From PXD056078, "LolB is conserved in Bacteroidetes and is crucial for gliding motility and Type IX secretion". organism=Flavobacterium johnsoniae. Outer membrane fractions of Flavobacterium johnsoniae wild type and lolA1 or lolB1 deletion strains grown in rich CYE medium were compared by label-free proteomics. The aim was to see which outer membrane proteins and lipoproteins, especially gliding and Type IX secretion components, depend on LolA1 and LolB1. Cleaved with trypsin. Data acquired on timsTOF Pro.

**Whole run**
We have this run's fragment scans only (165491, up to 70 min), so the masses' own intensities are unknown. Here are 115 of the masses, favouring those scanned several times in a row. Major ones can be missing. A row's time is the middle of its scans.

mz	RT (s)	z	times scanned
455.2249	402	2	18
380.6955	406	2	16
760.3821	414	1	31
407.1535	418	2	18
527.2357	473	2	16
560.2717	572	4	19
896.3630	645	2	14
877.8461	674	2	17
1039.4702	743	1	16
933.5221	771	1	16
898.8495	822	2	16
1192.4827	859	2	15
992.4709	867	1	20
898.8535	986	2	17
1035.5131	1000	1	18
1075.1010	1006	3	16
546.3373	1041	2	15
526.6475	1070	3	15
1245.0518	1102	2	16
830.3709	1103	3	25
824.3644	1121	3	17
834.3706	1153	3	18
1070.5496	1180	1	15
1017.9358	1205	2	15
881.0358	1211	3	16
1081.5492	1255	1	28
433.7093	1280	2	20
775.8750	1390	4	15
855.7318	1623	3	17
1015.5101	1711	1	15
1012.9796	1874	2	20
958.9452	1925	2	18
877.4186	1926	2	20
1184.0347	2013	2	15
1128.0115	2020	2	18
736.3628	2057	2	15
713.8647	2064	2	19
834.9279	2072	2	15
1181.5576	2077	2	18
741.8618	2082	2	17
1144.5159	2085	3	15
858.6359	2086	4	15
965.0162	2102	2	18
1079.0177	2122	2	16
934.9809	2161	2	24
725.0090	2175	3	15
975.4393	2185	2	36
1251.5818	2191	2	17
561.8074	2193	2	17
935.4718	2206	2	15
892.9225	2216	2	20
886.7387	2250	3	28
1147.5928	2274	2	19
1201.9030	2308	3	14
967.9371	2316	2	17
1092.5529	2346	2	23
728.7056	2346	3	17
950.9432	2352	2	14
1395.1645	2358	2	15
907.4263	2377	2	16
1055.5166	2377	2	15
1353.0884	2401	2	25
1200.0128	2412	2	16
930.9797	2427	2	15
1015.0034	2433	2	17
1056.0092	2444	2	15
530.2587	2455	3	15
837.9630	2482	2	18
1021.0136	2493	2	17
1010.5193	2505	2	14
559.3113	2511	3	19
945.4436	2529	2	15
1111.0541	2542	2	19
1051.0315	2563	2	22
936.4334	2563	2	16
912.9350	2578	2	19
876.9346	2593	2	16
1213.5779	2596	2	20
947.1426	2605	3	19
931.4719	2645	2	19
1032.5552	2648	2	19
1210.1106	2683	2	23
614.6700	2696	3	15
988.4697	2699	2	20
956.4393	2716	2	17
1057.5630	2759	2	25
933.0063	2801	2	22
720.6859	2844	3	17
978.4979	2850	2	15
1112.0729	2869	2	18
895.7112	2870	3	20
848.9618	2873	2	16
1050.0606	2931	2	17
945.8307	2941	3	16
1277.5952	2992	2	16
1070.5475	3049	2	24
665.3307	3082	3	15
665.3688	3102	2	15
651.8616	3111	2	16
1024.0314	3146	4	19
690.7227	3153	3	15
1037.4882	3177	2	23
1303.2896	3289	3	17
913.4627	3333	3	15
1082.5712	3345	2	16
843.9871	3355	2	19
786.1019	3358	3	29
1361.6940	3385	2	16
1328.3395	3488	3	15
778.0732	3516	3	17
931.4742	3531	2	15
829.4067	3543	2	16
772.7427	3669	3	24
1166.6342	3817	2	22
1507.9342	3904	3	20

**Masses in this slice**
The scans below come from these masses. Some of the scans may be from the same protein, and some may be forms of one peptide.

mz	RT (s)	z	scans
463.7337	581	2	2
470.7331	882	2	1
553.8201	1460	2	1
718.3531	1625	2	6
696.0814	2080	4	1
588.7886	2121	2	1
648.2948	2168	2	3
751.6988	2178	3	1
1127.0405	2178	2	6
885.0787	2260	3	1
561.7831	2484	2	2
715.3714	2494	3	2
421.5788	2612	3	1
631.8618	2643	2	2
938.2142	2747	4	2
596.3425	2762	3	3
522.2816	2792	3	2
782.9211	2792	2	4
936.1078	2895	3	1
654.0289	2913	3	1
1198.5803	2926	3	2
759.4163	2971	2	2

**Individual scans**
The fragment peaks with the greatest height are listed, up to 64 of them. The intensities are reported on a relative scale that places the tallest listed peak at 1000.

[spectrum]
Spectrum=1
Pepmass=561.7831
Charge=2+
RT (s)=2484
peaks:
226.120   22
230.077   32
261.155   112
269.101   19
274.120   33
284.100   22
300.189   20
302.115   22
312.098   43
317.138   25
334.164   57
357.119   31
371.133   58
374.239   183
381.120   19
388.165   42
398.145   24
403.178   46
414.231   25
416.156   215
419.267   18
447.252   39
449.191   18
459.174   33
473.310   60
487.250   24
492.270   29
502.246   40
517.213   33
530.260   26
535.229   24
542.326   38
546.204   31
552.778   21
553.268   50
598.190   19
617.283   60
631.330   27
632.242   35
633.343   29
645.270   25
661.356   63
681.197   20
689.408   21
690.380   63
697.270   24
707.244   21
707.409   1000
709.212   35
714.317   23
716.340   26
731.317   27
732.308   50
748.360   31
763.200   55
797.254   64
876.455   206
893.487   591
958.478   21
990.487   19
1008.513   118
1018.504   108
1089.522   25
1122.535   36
Peptide call: NDWFSVINK
Probability correct: 0.99
Protein: TonB-linked outer membrane protein, SusC/RagA family (SAMN05444388_10231, A0A1M5IDF3)
Annotation:
y2 261.16
y3 374.24
y4 473.31
y6 707.41
y7 893.49
y7^2 447.25
y8 1008.51
b2 230.08
b3 416.16
y5-H2O 542.33
y6-NH3 690.38
y7-NH3 876.46
b3-H2O 398.15
b5-H2O 632.24
b6-H2O 731.32
a3 388.17
precursor-H2O^2 552.78
precursor-NH3^2 553.27
int DW-CO 274.12
int SVI 300.19
int DW 302.12
int SVIN 414.23

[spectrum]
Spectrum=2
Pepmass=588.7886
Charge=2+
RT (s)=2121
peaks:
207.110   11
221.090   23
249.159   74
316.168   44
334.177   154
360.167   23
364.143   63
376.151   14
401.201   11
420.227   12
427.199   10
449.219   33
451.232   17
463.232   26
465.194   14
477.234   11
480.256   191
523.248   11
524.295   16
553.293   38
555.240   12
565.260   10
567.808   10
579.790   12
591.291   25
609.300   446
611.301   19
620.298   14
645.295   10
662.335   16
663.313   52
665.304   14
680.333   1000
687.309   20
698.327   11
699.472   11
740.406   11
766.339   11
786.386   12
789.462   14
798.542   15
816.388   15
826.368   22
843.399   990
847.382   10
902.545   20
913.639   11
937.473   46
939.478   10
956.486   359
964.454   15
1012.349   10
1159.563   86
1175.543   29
Peptide call: GYLYAEFTGR
Probability correct: 0.99
Protein: TonB-linked outer membrane protein, SusC/RagA family (SAMN05444388_10231, A0A1M5IDF3)
Annotation:
y4 480.26
y5 609.30
y6 680.33
y7 843.40
y8 956.49
b2 221.09
b3 334.18
y4-NH3 463.23
y5-H2O 591.29
y6-H2O 662.34
y6-NH3 663.31
b3-H2O 316.17
b7-H2O 826.37
precursor-H2O^2 579.79
int LYAE 477.23

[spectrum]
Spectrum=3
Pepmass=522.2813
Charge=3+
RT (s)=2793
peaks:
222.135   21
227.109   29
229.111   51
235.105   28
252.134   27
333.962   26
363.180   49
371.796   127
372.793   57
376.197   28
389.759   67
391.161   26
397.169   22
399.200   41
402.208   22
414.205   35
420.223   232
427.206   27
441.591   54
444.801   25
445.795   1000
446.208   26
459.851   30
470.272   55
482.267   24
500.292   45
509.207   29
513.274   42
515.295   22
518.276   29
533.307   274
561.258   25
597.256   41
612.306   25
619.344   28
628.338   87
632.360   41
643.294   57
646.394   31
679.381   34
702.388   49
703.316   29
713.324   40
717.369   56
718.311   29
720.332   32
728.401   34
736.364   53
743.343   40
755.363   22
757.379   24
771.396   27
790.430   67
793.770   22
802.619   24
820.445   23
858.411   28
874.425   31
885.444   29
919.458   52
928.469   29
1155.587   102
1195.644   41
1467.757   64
Peptide call: LANDLTFSGILGTSR
Probability correct: 0.90
Protein: TonB-linked outer membrane protein, SusC/RagA family (SAMN05444388_10231, A0A1M5IDF3)
Annotation:
y4 420.22
y5 533.31
y6 646.39
b4 414.21
b6 628.34
b9 919.46
y4-H2O 402.21
y5-H2O 515.30
y14-H2O^2 717.37
b4-NH3 397.17

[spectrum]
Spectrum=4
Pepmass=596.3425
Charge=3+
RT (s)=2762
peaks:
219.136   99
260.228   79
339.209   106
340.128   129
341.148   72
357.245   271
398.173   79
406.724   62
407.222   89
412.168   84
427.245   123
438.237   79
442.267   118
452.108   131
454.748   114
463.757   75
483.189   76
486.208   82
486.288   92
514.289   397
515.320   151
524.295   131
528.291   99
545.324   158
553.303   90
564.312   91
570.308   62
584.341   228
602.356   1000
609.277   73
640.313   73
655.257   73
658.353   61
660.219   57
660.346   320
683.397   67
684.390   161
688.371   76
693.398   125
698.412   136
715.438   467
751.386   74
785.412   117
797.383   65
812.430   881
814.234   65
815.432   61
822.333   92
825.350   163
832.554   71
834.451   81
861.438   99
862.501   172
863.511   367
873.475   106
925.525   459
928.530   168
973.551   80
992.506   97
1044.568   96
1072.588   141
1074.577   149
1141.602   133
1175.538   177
Peptide call: LRNEGIEIFLSGTPIK
Probability correct: 0.99
Protein: TonB-linked outer membrane protein, SusC/RagA family (SAMN05444388_10231, A0A1M5IDF3)
Annotation:
y3 357.25
y5 515.32
y6 602.36
y7 715.44
y8 862.50
b5 570.31
b6 683.40
b7 812.43
b7^2 406.72
b8 925.53
b9 1072.59
y6-H2O 584.34
y7-NH3 698.41
y13-H2O^2 693.40
b8-NH3^2 454.75
b9-NH3^2 528.29

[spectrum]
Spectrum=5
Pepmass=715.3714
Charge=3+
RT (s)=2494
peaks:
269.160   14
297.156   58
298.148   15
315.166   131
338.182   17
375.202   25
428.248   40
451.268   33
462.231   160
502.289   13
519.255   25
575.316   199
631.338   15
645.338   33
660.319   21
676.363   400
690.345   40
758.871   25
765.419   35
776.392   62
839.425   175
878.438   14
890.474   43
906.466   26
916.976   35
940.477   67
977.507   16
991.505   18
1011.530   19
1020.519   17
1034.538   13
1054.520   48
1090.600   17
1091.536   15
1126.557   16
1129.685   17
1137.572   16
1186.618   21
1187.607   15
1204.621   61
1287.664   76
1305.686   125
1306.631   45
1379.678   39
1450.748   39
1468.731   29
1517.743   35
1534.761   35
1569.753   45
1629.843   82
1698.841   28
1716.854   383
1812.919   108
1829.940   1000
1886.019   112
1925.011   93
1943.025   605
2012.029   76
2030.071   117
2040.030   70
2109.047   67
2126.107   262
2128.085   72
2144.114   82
Peptide call: NSIISLHPDINTYTISEAR
Probability correct: 0.50
Could also be: NSILSLHPDINTYTISEAR, 0.50
These differ only by I and L, which have the same mass.
Protein: TonB-linked outer membrane protein, SusC/RagA family (SAMN05444388_10231, A0A1M5IDF3)
Annotation under the best match:
y3 375.20
y4 462.23
y5 575.32
y6 676.36
y7 839.43
y8 940.48
y9 1054.52
y12 1379.68
y12^2 690.35
y13^2 758.87
y14 1629.84
y15 1716.85
y16 1829.94
y17 1943.03
y18 2030.07
b3 315.17
b4 428.25
b7 765.42
b9 977.51
b10 1090.60
b11 1204.62
b12 1305.69
b13 1468.73
y9-NH3^2 519.26
y15-H2O 1698.84
y16-NH3 1812.92
y16-H2O^2 906.47
y17-H2O 1925.01
y18-H2O 2012.03
b3-H2O 297.16
b11-H2O 1186.62
b11-NH3 1187.61
b12-H2O 1287.66
b13-H2O 1450.75
b14-H2O^2 776.39
int SLH 338.18
int ISLH 451.27

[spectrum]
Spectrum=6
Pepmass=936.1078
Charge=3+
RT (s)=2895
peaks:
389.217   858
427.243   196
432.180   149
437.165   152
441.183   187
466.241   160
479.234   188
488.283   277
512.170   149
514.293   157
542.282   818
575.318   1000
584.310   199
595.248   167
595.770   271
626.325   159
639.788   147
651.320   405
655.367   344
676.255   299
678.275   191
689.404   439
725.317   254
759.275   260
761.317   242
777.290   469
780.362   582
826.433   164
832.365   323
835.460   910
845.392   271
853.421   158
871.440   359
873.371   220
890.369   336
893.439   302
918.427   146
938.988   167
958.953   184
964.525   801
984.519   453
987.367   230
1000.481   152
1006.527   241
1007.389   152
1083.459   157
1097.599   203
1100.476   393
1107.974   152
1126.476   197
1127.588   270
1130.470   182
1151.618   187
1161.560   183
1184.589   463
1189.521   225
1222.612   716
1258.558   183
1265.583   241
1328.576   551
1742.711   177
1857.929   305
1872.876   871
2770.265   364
Peptide call: EDTSDQTLDLASSATSGYEFLSVNAGK
Probability correct: 0.90
Protein: TonB-linked outer membrane protein, SusC/RagA family (SAMN05444388_10231, A0A1M5IDF3)
Annotation:
y4 389.22
y5 488.28
y6 575.32
y8 835.46
y9 964.53
y10 1127.59
y11 1184.59
y19^2 958.95
b6 676.26
b7 777.29
b8 890.37
b11 1189.52
b7-H2O 759.28
b10-H2O 1100.48
b12-H2O 1258.56
int SGYE 437.17

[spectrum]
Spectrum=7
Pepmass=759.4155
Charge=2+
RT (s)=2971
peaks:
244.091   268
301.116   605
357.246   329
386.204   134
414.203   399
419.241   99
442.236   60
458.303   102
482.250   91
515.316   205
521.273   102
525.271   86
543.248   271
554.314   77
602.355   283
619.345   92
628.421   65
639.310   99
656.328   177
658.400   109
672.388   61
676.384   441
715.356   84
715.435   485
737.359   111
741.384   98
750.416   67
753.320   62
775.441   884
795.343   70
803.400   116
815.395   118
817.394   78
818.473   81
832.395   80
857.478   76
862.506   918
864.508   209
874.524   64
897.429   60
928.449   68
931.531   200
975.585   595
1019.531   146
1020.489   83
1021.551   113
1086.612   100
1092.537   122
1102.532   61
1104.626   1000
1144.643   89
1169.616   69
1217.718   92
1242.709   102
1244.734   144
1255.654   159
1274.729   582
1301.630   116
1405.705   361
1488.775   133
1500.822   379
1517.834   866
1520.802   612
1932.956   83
Against scan 4, the neutral mass is about 269.19 Da lighter. Recurring here: scan 4's y3, y5, y6, y7 and y8. Moved by the same mass: scan 4's b5 to 301.12 (b3 here), b6 to 414.20 (b4 here), b7 to 543.25 (b5 here), b8 to 656.33 (b6 here), b9 to 803.40 (b7 here).
Peptide call: NEGIEIFLSGTPIK
Probability correct: 0.99
Protein: TonB-linked outer membrane protein, SusC/RagA family (SAMN05444388_10231, A0A1M5IDF3)
Annotation:
y3 357.25
y4 458.30
y5 515.32
y6 602.36
y7 715.44
y8 862.51
y9 975.59
y10 1104.63
y11 1217.72
y12 1274.73
b2 244.09
b3 301.12
b4 414.20
b5 543.25
b6 656.33
b7 803.40
y10-H2O 1086.61
b6-NH3 639.31
a4 386.20
precursor-H2O^2 750.42
precursor 1517.83

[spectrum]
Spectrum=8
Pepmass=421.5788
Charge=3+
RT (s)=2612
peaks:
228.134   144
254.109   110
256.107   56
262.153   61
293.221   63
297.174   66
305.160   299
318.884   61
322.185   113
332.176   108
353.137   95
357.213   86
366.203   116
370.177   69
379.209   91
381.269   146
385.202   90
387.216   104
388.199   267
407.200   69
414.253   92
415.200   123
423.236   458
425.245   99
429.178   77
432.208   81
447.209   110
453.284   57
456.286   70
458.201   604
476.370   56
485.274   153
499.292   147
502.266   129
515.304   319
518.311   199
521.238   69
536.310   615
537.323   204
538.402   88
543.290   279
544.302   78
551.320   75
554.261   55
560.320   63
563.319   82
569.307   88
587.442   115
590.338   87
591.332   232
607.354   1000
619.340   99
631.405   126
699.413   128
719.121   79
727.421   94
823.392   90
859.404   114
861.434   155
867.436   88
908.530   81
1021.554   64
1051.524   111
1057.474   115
Peptide call: LKDWIALTFR
Probability correct: 0.99
Protein: TonB-linked outer membrane protein, SusC/RagA family (SAMN05444388_10231, A0A1M5IDF3)
Annotation:
y2 322.19
y3 423.24
y4 536.31
y5 607.35
y8 1021.55
b3 357.21
b4 543.29
b6 727.42
y2-NH3 305.16
y4-H2O 518.31
y5-NH3 590.34
y8-H2O^2 502.27
a6 699.41
int DWI 415.20

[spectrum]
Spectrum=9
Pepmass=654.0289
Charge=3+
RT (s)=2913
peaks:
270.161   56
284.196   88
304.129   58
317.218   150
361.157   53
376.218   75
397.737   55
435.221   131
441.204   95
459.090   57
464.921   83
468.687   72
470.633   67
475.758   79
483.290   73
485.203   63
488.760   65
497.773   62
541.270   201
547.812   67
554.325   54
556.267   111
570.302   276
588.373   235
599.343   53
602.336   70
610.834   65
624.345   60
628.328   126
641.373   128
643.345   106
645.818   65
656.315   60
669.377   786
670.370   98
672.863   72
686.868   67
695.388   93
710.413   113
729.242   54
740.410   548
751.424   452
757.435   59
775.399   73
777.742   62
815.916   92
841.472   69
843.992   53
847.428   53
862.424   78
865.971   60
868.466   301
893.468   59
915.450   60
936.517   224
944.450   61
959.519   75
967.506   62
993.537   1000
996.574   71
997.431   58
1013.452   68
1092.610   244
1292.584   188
Peptide call: WAGAAIVAQVGGQYGTIIGK
Probability correct: 0.90
Protein: TonB-linked outer membrane protein, SusC/RagA family (SAMN05444388_10231, A0A1M5IDF3)
Annotation:
y3 317.22
y6 588.37
y7 751.42
y7^2 376.22
y9 936.52
y10 993.54
y11 1092.61
y12^2 610.83
b6 570.30
b7 669.38
b8 740.41
b9 868.47
y10-NH3^2 488.76
a7 641.37
int AIV 284.20
int YGTI 435.22

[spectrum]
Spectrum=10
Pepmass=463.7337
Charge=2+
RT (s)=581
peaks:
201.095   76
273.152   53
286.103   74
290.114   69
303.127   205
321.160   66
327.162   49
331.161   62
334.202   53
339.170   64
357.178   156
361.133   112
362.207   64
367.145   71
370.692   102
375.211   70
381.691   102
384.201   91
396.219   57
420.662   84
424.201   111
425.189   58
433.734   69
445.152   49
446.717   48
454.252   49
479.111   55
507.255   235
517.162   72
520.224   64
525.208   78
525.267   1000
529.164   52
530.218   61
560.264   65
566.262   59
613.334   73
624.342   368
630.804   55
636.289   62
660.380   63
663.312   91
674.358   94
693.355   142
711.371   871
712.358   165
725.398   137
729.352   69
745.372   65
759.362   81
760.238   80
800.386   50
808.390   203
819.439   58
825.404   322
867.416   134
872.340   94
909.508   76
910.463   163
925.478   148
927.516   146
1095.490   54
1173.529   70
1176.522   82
Peptide call: TNSVYGSAK
Probability correct: 0.99
Protein: TonB-linked outer membrane protein, SusC/RagA family (SAMN05444388_10231, A0A1M5IDF3)
Annotation:
y4 362.21
y5 525.27
y6 624.34
y7 711.37
y8 825.40
b3 303.13
y5-H2O 507.26
y7-H2O 693.36
y8-NH3 808.39
b3-NH3 286.10

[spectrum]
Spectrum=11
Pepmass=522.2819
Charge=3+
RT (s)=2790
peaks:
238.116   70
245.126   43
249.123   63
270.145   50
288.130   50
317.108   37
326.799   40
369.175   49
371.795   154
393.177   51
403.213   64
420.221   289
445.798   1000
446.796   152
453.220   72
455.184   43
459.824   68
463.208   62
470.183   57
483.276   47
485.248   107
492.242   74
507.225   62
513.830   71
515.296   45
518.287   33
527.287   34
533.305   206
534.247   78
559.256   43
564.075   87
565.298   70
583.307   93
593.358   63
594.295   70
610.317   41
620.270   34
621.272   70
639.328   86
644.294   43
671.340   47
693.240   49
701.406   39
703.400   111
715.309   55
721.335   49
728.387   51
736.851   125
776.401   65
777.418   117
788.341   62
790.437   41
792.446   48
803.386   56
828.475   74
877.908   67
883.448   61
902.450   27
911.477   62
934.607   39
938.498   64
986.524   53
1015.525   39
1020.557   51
Peptide call: LANDLTFSGILGTSR
Probability correct: 0.90
Protein: TonB-linked outer membrane protein, SusC/RagA family (SAMN05444388_10231, A0A1M5IDF3)
Annotation:
y4 420.22
y5 533.31
y7 703.40
y8 790.44
b5 527.29
y2-NH3 245.13
y5-H2O 515.30
y10-H2O 1020.56
b6-H2O 610.32
b10-NH3 1015.53

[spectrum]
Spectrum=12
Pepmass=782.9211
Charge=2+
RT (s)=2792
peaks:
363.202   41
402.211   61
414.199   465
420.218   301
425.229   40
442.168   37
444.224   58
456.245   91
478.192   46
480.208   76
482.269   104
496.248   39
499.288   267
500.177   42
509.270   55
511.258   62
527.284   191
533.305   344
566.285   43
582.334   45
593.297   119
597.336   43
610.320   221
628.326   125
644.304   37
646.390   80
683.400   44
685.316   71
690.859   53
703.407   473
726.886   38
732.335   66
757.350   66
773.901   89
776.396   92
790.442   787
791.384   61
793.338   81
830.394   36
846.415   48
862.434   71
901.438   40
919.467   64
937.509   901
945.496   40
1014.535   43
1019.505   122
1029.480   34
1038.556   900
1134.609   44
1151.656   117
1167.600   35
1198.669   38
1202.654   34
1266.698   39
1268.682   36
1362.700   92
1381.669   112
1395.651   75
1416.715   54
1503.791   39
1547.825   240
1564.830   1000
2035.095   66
The same neutral mass as scan 11, at another charge and at about the same time. The peaks in common include that scan's b5, y4, y5, y7 and y8.
Peptide call: LANDLTFSGILGTSR
Probability correct: 0.99
Protein: TonB-linked outer membrane protein, SusC/RagA family (SAMN05444388_10231, A0A1M5IDF3)
Annotation:
y3 363.20
y4 420.22
y5 533.31
y6 646.39
y7 703.41
y8 790.44
y9 937.51
y10 1038.56
y11 1151.66
y13^2 690.86
b4 414.20
b5 527.28
b6 628.33
b8 862.43
b9 919.47
b12 1202.65
y4-H2O 402.21
y11-NH3 1134.61
y13-H2O 1362.70
b5-H2O 509.27
b6-H2O 610.32
b9-H2O 901.44
b10-H2O 1014.54
a5 499.29
precursor-H2O^2 773.90
precursor 1564.83

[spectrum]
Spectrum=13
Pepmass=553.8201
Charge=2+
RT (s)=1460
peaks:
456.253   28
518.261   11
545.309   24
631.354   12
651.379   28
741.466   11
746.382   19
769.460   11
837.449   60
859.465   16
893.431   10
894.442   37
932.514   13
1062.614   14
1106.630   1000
Peptide call: LRADITVYR
Probability correct: 0.90
Protein: TonB-linked outer membrane protein, SusC/RagA family (SAMN05444388_10231, A0A1M5IDF3)
Annotation:
y5 651.38
y7 837.45
b4 456.25
b7 769.46
b8 932.51
precursor-NH3^2 545.31
precursor 1106.63

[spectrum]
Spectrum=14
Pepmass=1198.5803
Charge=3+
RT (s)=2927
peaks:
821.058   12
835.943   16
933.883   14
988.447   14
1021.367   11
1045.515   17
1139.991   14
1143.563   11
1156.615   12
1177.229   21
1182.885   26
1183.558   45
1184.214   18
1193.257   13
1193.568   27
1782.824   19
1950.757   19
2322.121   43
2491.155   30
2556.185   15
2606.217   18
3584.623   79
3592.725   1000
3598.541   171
Peptide call: QENSSSGINIIEPGTEYISNFTTHTINAPTETK
Probability correct: 0.60
Protein: TonB-linked outer membrane protein, SusC/RagA family (SAMN05444388_10231, A0A1M5IDF3), if the peptide is right
Annotation:
y21 2322.12
b11 1143.56

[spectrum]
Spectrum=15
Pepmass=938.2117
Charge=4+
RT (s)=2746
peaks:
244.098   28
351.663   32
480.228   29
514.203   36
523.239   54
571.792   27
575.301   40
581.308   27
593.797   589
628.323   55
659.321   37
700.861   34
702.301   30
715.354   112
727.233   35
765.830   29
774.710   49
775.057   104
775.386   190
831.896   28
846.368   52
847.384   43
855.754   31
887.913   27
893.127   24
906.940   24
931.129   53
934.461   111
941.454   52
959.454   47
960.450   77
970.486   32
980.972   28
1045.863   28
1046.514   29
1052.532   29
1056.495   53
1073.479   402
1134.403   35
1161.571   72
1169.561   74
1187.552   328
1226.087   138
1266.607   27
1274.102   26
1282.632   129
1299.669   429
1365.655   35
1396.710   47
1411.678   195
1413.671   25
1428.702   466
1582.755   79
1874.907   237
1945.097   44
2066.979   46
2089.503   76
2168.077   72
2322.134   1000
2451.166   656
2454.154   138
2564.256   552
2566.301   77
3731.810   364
Peptide call: RQENSSSGINIIEPGTEYISNFTTHTINAPTETK
Probability correct: 0.90
Protein: TonB-linked outer membrane protein, SusC/RagA family (SAMN05444388_10231, A0A1M5IDF3)
Annotation:
y5 575.30
y18 2066.98
y19 2168.08
y21 2322.13
y21^2 1161.57
y21^3 774.71
y22 2451.17
y22^2 1226.09
y23 2564.26
y23^2 1282.63
y24^3 893.13
y25^3 931.13
y29^3 1045.86
b6^2 351.66
b8 846.37
b9 959.45
b9^2 480.23
b10 1073.48
b11^2 593.80
b12 1299.67
b13 1428.70
b15 1582.76
b17^2 906.94
y6-H2O 628.32
y23-NH3^2 1274.10
b9-H2O 941.45
b11-NH3 1169.56
b13-NH3 1411.68

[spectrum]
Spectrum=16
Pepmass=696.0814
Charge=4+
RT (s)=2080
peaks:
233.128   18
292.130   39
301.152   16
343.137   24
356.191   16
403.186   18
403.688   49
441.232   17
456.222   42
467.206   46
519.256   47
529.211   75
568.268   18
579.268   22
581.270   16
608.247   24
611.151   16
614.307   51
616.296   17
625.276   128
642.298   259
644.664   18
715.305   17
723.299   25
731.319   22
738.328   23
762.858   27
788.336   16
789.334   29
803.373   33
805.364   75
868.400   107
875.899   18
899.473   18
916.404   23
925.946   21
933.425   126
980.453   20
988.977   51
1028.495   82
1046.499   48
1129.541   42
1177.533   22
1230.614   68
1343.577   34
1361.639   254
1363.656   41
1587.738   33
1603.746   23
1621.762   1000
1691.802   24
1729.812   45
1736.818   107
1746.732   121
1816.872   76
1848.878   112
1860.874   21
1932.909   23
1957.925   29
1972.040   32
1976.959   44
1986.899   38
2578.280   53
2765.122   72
Peptide call: WNNNIYQLNPYMTTEANHNTSKK
Probability correct: 0.99
Protein: TonB-linked outer membrane protein, SusC/RagA family (SAMN05444388_10231, A0A1M5IDF3)
Annotation:
y8 899.47
y9 1028.50
y10 1129.54
y11 1230.61
y12 1361.64
y13^2 762.86
y14 1621.76
y15^2 868.40
y15^3 579.27
y16 1848.88
y17 1976.96
y17^2 988.98
b4 529.21
b5 642.30
b6 805.36
b7 933.43
b8 1046.50
y8-H2O^2 441.23
y14-H2O 1603.75
y17-NH3^2 980.45
b5-NH3 625.28
b6-NH3 788.34
b7-NH3 916.40
a5 614.31
int YQ 292.13
int NNN 343.14
int QLN 356.19
int NNNI 456.22
int NIYQ 519.26
int PYMTTE 723.30

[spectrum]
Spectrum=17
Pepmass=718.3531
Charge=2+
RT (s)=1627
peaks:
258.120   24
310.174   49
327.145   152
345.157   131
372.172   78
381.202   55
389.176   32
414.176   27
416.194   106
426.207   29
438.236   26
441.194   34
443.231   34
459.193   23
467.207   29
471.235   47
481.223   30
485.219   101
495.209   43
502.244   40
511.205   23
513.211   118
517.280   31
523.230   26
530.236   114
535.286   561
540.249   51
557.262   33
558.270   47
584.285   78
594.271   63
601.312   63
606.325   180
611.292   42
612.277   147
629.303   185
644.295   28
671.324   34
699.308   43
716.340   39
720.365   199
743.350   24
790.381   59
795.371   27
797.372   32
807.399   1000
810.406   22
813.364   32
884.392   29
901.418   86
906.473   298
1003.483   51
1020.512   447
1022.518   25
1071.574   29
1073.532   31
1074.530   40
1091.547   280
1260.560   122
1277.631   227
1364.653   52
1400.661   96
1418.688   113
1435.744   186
Peptide call: ASWANVSNAPGAYK
Probability correct: 0.99
Protein: TonB-linked outer membrane protein, SusC/RagA family (SAMN05444388_10231, A0A1M5IDF3)
Annotation:
y2 310.17
y4 438.24
y5 535.29
y6 606.33
y7 720.37
y8 807.40
y9 906.47
y10 1020.51
y11 1091.55
y12 1277.63
y13 1364.65
b3 345.16
b4 416.19
b5 530.24
b6 629.30
b7 716.34
b9 901.42
y8-NH3 790.38
y10-NH3 1003.48
y10-NH3^2 502.24
y11-H2O 1073.53
y11-NH3 1074.53
b3-H2O 327.15
b5-NH3 513.21
b6-H2O 611.29
b6-NH3 612.28
b7-NH3 699.31
b8-NH3 813.36
b9-NH3 884.39
a6 601.31
int WANV 471.24

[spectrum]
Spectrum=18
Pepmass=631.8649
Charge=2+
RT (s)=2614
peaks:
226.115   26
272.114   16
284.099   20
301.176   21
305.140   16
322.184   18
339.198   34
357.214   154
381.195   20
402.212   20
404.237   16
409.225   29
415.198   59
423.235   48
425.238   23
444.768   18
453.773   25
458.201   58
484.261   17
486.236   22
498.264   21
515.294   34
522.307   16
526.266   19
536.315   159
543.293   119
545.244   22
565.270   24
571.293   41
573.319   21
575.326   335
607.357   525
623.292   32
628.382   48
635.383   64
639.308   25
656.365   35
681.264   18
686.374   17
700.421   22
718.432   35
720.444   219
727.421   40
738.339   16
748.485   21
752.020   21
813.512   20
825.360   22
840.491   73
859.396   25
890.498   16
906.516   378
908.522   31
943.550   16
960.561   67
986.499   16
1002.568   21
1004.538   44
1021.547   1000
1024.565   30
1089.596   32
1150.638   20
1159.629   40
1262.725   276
Same neutral mass as scan 8, at another charge and at about the same time. Recurring here: that scan's b3, b4, b6, y2, y3, y4, y5 and y8.
Peptide call: LKDWIALTFR
Probability correct: 0.99
Protein: TonB-linked outer membrane protein, SusC/RagA family (SAMN05444388_10231, A0A1M5IDF3)
Annotation:
y2 322.18
y3 423.24
y4 536.32
y5 607.36
y6 720.44
y7 906.52
y8 1021.55
y9^2 575.33
b3 357.21
b4 543.29
b5 656.37
b6 727.42
b7 840.49
y8-NH3 1004.54
b3-H2O 339.20
b4-NH3 526.27
a4 515.29
a5 628.38
precursor 1262.73
int DWI 415.20
int DWIA 486.24

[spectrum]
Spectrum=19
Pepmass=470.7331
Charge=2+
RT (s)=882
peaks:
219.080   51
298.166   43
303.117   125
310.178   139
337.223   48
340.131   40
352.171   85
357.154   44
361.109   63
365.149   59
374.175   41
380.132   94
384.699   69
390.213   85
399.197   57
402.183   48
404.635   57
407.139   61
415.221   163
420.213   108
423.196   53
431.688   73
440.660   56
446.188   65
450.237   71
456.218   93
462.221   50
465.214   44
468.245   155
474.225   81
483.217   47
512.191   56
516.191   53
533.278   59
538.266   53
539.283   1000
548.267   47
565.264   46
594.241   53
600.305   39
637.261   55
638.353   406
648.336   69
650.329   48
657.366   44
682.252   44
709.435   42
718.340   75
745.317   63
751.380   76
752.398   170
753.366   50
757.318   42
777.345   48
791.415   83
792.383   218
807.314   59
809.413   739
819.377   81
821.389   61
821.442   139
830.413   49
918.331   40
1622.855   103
Peptide call: MGNVAGTYK
Probability correct: 0.99
Protein: TonB-linked outer membrane protein, SusC/RagA family (SAMN05444388_10231, A0A1M5IDF3)
Annotation:
y2 310.18
y4 468.25
y5 539.28
y6 638.35
y7 752.40
y8 809.41
b3 303.12
b4 402.18
y4-H2O 450.24
y8-H2O 791.42
y8-NH3 792.38
precursor-NH3^2 462.22

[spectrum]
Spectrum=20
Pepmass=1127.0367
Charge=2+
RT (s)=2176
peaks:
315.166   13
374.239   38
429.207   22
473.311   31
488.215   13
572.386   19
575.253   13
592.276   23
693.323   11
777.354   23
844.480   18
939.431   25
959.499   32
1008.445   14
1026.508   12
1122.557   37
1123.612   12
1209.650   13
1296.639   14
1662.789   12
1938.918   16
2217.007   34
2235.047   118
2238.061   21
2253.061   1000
Peptide call: NSLNYTTYSSYDGQSVVNIK
Probability correct: 0.99
Protein: TonB-linked outer membrane protein, SusC/RagA family (SAMN05444388_10231, A0A1M5IDF3)
Annotation:
y3 374.24
y4 473.31
y5 572.39
y8 844.48
y9 959.50
y10 1122.56
y12 1296.64
y17 1938.92
y18^2 1026.51
b3 315.17
b4 429.21
b5 592.28
b6 693.32
b5-NH3 575.25
b7-NH3 777.35
b8-H2O 939.43
precursor 2253.06

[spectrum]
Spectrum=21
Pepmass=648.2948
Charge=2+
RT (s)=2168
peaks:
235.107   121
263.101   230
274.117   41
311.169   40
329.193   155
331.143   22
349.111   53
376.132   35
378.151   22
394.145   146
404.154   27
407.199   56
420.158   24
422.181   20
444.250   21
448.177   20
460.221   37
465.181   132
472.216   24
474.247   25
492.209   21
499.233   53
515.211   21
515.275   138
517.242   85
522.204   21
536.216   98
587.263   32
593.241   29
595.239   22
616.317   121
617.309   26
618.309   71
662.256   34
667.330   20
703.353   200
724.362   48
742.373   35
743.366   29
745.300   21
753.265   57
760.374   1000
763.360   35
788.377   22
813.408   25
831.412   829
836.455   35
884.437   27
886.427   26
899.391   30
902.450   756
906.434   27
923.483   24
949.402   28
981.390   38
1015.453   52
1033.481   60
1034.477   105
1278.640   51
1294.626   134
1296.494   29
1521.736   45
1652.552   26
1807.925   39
Peptide call: DFMAAGSTWPGR
Probability correct: 0.99
Protein: TonB-linked outer membrane protein, SusC/RagA family (SAMN05444388_10231, A0A1M5IDF3)
Annotation:
y3 329.19
y4 515.28
y5 616.32
y6 703.35
y7 760.37
y8 831.41
y9 902.45
y10 1033.48
y10^2 517.24
b2 263.10
b3 394.15
b4 465.18
b5 536.22
b6 593.24
y7-H2O 742.37
y8-H2O 813.41
y8-H2O^2 407.20
y9-H2O 884.44
b3-H2O 376.13
b7-H2O 662.26
b9-H2O 949.40
a2 235.11
int MAAG 331.14
int STWP 472.22

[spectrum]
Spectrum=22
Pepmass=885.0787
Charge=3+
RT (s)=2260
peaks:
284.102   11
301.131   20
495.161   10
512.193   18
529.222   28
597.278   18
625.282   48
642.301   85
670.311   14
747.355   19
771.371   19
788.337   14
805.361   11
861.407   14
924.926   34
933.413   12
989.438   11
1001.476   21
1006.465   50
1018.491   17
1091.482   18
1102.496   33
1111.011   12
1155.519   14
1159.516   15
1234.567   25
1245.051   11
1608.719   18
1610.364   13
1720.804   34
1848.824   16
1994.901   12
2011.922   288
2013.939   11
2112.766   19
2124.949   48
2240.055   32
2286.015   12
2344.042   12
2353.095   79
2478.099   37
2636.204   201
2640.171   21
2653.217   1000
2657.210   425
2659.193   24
Against scan 16, the neutral mass is about 128.08 Da lighter. Recurring here: that scan's b4, b5, b6 and b7. Moved by the same mass, divided by the ion's charge: scan 16's y10 to 1001.48 (y9 here), y16 to 1720.80 (y15 here), y17^2 to 924.93 (y16^2 here).
Peptide call: WNNNIYQLNPYMTTEANHNTSK
Probability correct: 0.90
Protein: TonB-linked outer membrane protein, SusC/RagA family (SAMN05444388_10231, A0A1M5IDF3)
Annotation:
y7 771.37
y9 1001.48
y10 1102.50
y15 1720.80
y16 1848.82
y16^2 924.93
y17 2011.92
y17^2 1006.47
y20 2353.10
b2 301.13
b4 529.22
b5 642.30
b6 805.36
b7 933.41
y17-NH3 1994.90
y19-H2O^2 1111.01
b2-NH3 284.10
b4-NH3 512.19
b5-NH3 625.28
b6-NH3 788.34
b21-H2O^2 1245.05
precursor 2653.22

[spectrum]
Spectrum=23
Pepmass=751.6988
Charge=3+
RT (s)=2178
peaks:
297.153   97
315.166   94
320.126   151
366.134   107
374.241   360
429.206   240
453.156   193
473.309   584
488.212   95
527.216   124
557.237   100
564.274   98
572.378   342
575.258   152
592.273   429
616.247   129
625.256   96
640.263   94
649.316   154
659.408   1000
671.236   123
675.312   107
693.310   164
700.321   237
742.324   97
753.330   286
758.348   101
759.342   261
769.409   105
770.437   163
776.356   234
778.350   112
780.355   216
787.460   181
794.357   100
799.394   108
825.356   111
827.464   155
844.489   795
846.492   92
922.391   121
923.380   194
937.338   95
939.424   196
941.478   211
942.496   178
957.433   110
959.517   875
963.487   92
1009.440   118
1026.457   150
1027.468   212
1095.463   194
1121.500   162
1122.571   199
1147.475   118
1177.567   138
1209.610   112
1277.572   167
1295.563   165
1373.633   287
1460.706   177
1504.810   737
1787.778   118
Same neutral mass as scan 20, in a different charge state and at about the same time. Recurring here: scan 20's b5, b6, y3, y4, y5, y8, y9 and y10.
Peptide call: NSLNYTTYSSYDGQSVVNIK
Probability correct: 0.99
Protein: TonB-linked outer membrane protein, SusC/RagA family (SAMN05444388_10231, A0A1M5IDF3)
Annotation:
y3 374.24
y4 473.31
y5 572.38
y6 659.41
y7 787.46
y8 844.49
y9 959.52
y10 1122.57
y11 1209.61
b3 315.17
b4 429.21
b5 592.27
b6 693.31
b7 794.36
b8 957.43
y7-NH3 770.44
y8-NH3 827.46
y9-NH3 942.50
b3-H2O 297.15
b6-H2O 675.31
b7-H2O 776.36
b8-H2O 939.42
b9-H2O 1026.46
a5 564.27

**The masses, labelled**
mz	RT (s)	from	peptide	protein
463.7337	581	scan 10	TNSVYGSAK	TonB-linked outer membrane protein, SusC/RagA family (A0A1M5IDF3)
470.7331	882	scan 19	MGNVAGTYK	TonB-linked outer membrane protein, SusC/RagA family (A0A1M5IDF3)
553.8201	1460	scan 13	LRADITVYR	TonB-linked outer membrane protein, SusC/RagA family (A0A1M5IDF3)
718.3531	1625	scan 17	ASWANVSNAPGAYK	TonB-linked outer membrane protein, SusC/RagA family (A0A1M5IDF3)
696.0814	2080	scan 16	WNNNIYQLNPYMTTEANHNTSKK	TonB-linked outer membrane protein, SusC/RagA family (A0A1M5IDF3)
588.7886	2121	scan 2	GYLYAEFTGR	TonB-linked outer membrane protein, SusC/RagA family (A0A1M5IDF3)
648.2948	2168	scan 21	DFMAAGSTWPGR	TonB-linked outer membrane protein, SusC/RagA family (A0A1M5IDF3)
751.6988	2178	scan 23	NSLNYTTYSSYDGQSVVNIK	TonB-linked outer membrane protein, SusC/RagA family (A0A1M5IDF3)
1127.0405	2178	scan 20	NSLNYTTYSSYDGQSVVNIK	TonB-linked outer membrane protein, SusC/RagA family (A0A1M5IDF3)
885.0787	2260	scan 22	WNNNIYQLNPYMTTEANHNTSK	TonB-linked outer membrane protein, SusC/RagA family (A0A1M5IDF3)
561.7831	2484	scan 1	NDWFSVINK	TonB-linked outer membrane protein, SusC/RagA family (A0A1M5IDF3)
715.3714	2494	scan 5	NSIISLHPDINTYTISEAR (I or L uncertain)	TonB-linked outer membrane protein, SusC/RagA family (A0A1M5IDF3)
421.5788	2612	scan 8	LKDWIALTFR	TonB-linked outer membrane protein, SusC/RagA family (A0A1M5IDF3)
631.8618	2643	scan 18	LKDWIALTFR	TonB-linked outer membrane protein, SusC/RagA family (A0A1M5IDF3)
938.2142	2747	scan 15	RQENSSSGINIIEPGTEYISNFTTHTINAPTETK	TonB-linked outer membrane protein, SusC/RagA family (A0A1M5IDF3)
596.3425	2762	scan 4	LRNEGIEIFLSGTPIK	TonB-linked outer membrane protein, SusC/RagA family (A0A1M5IDF3)
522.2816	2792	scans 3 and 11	LANDLTFSGILGTSR	TonB-linked outer membrane protein, SusC/RagA family (A0A1M5IDF3)
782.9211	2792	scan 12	LANDLTFSGILGTSR	TonB-linked outer membrane protein, SusC/RagA family (A0A1M5IDF3)
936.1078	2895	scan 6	EDTSDQTLDLASSATSGYEFLSVNAGK	TonB-linked outer membrane protein, SusC/RagA family (A0A1M5IDF3)
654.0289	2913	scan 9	WAGAAIVAQVGGQYGTIIGK	TonB-linked outer membrane protein, SusC/RagA family (A0A1M5IDF3)
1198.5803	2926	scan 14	QENSSSGINIIEPGTEYISNFTTHTINAPTETK (uncertain)	TonB-linked outer membrane protein, SusC/RagA family (A0A1M5IDF3), if the peptide is right
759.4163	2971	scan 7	NEGIEIFLSGTPIK	TonB-linked outer membrane protein, SusC/RagA family (A0A1M5IDF3)

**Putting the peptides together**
- Scans 1, 2, 3, 4, 5, 6, 7, 8, 9, 10, 11, 12, 13, 15, 16, 17, 18, 19, 20, 21, 22 and 23: 18 peptides of TonB-linked outer membrane protein, SusC/RagA family (SAMN05444388_10231, A0A1M5IDF3). These scans cover residues 444-466, 470-488, 500-511, 539-553, 558-591, 594-602, 607-625, 656-689, 719-770 and 787-825 of its 1058 residues. Scan 14 may belong here too.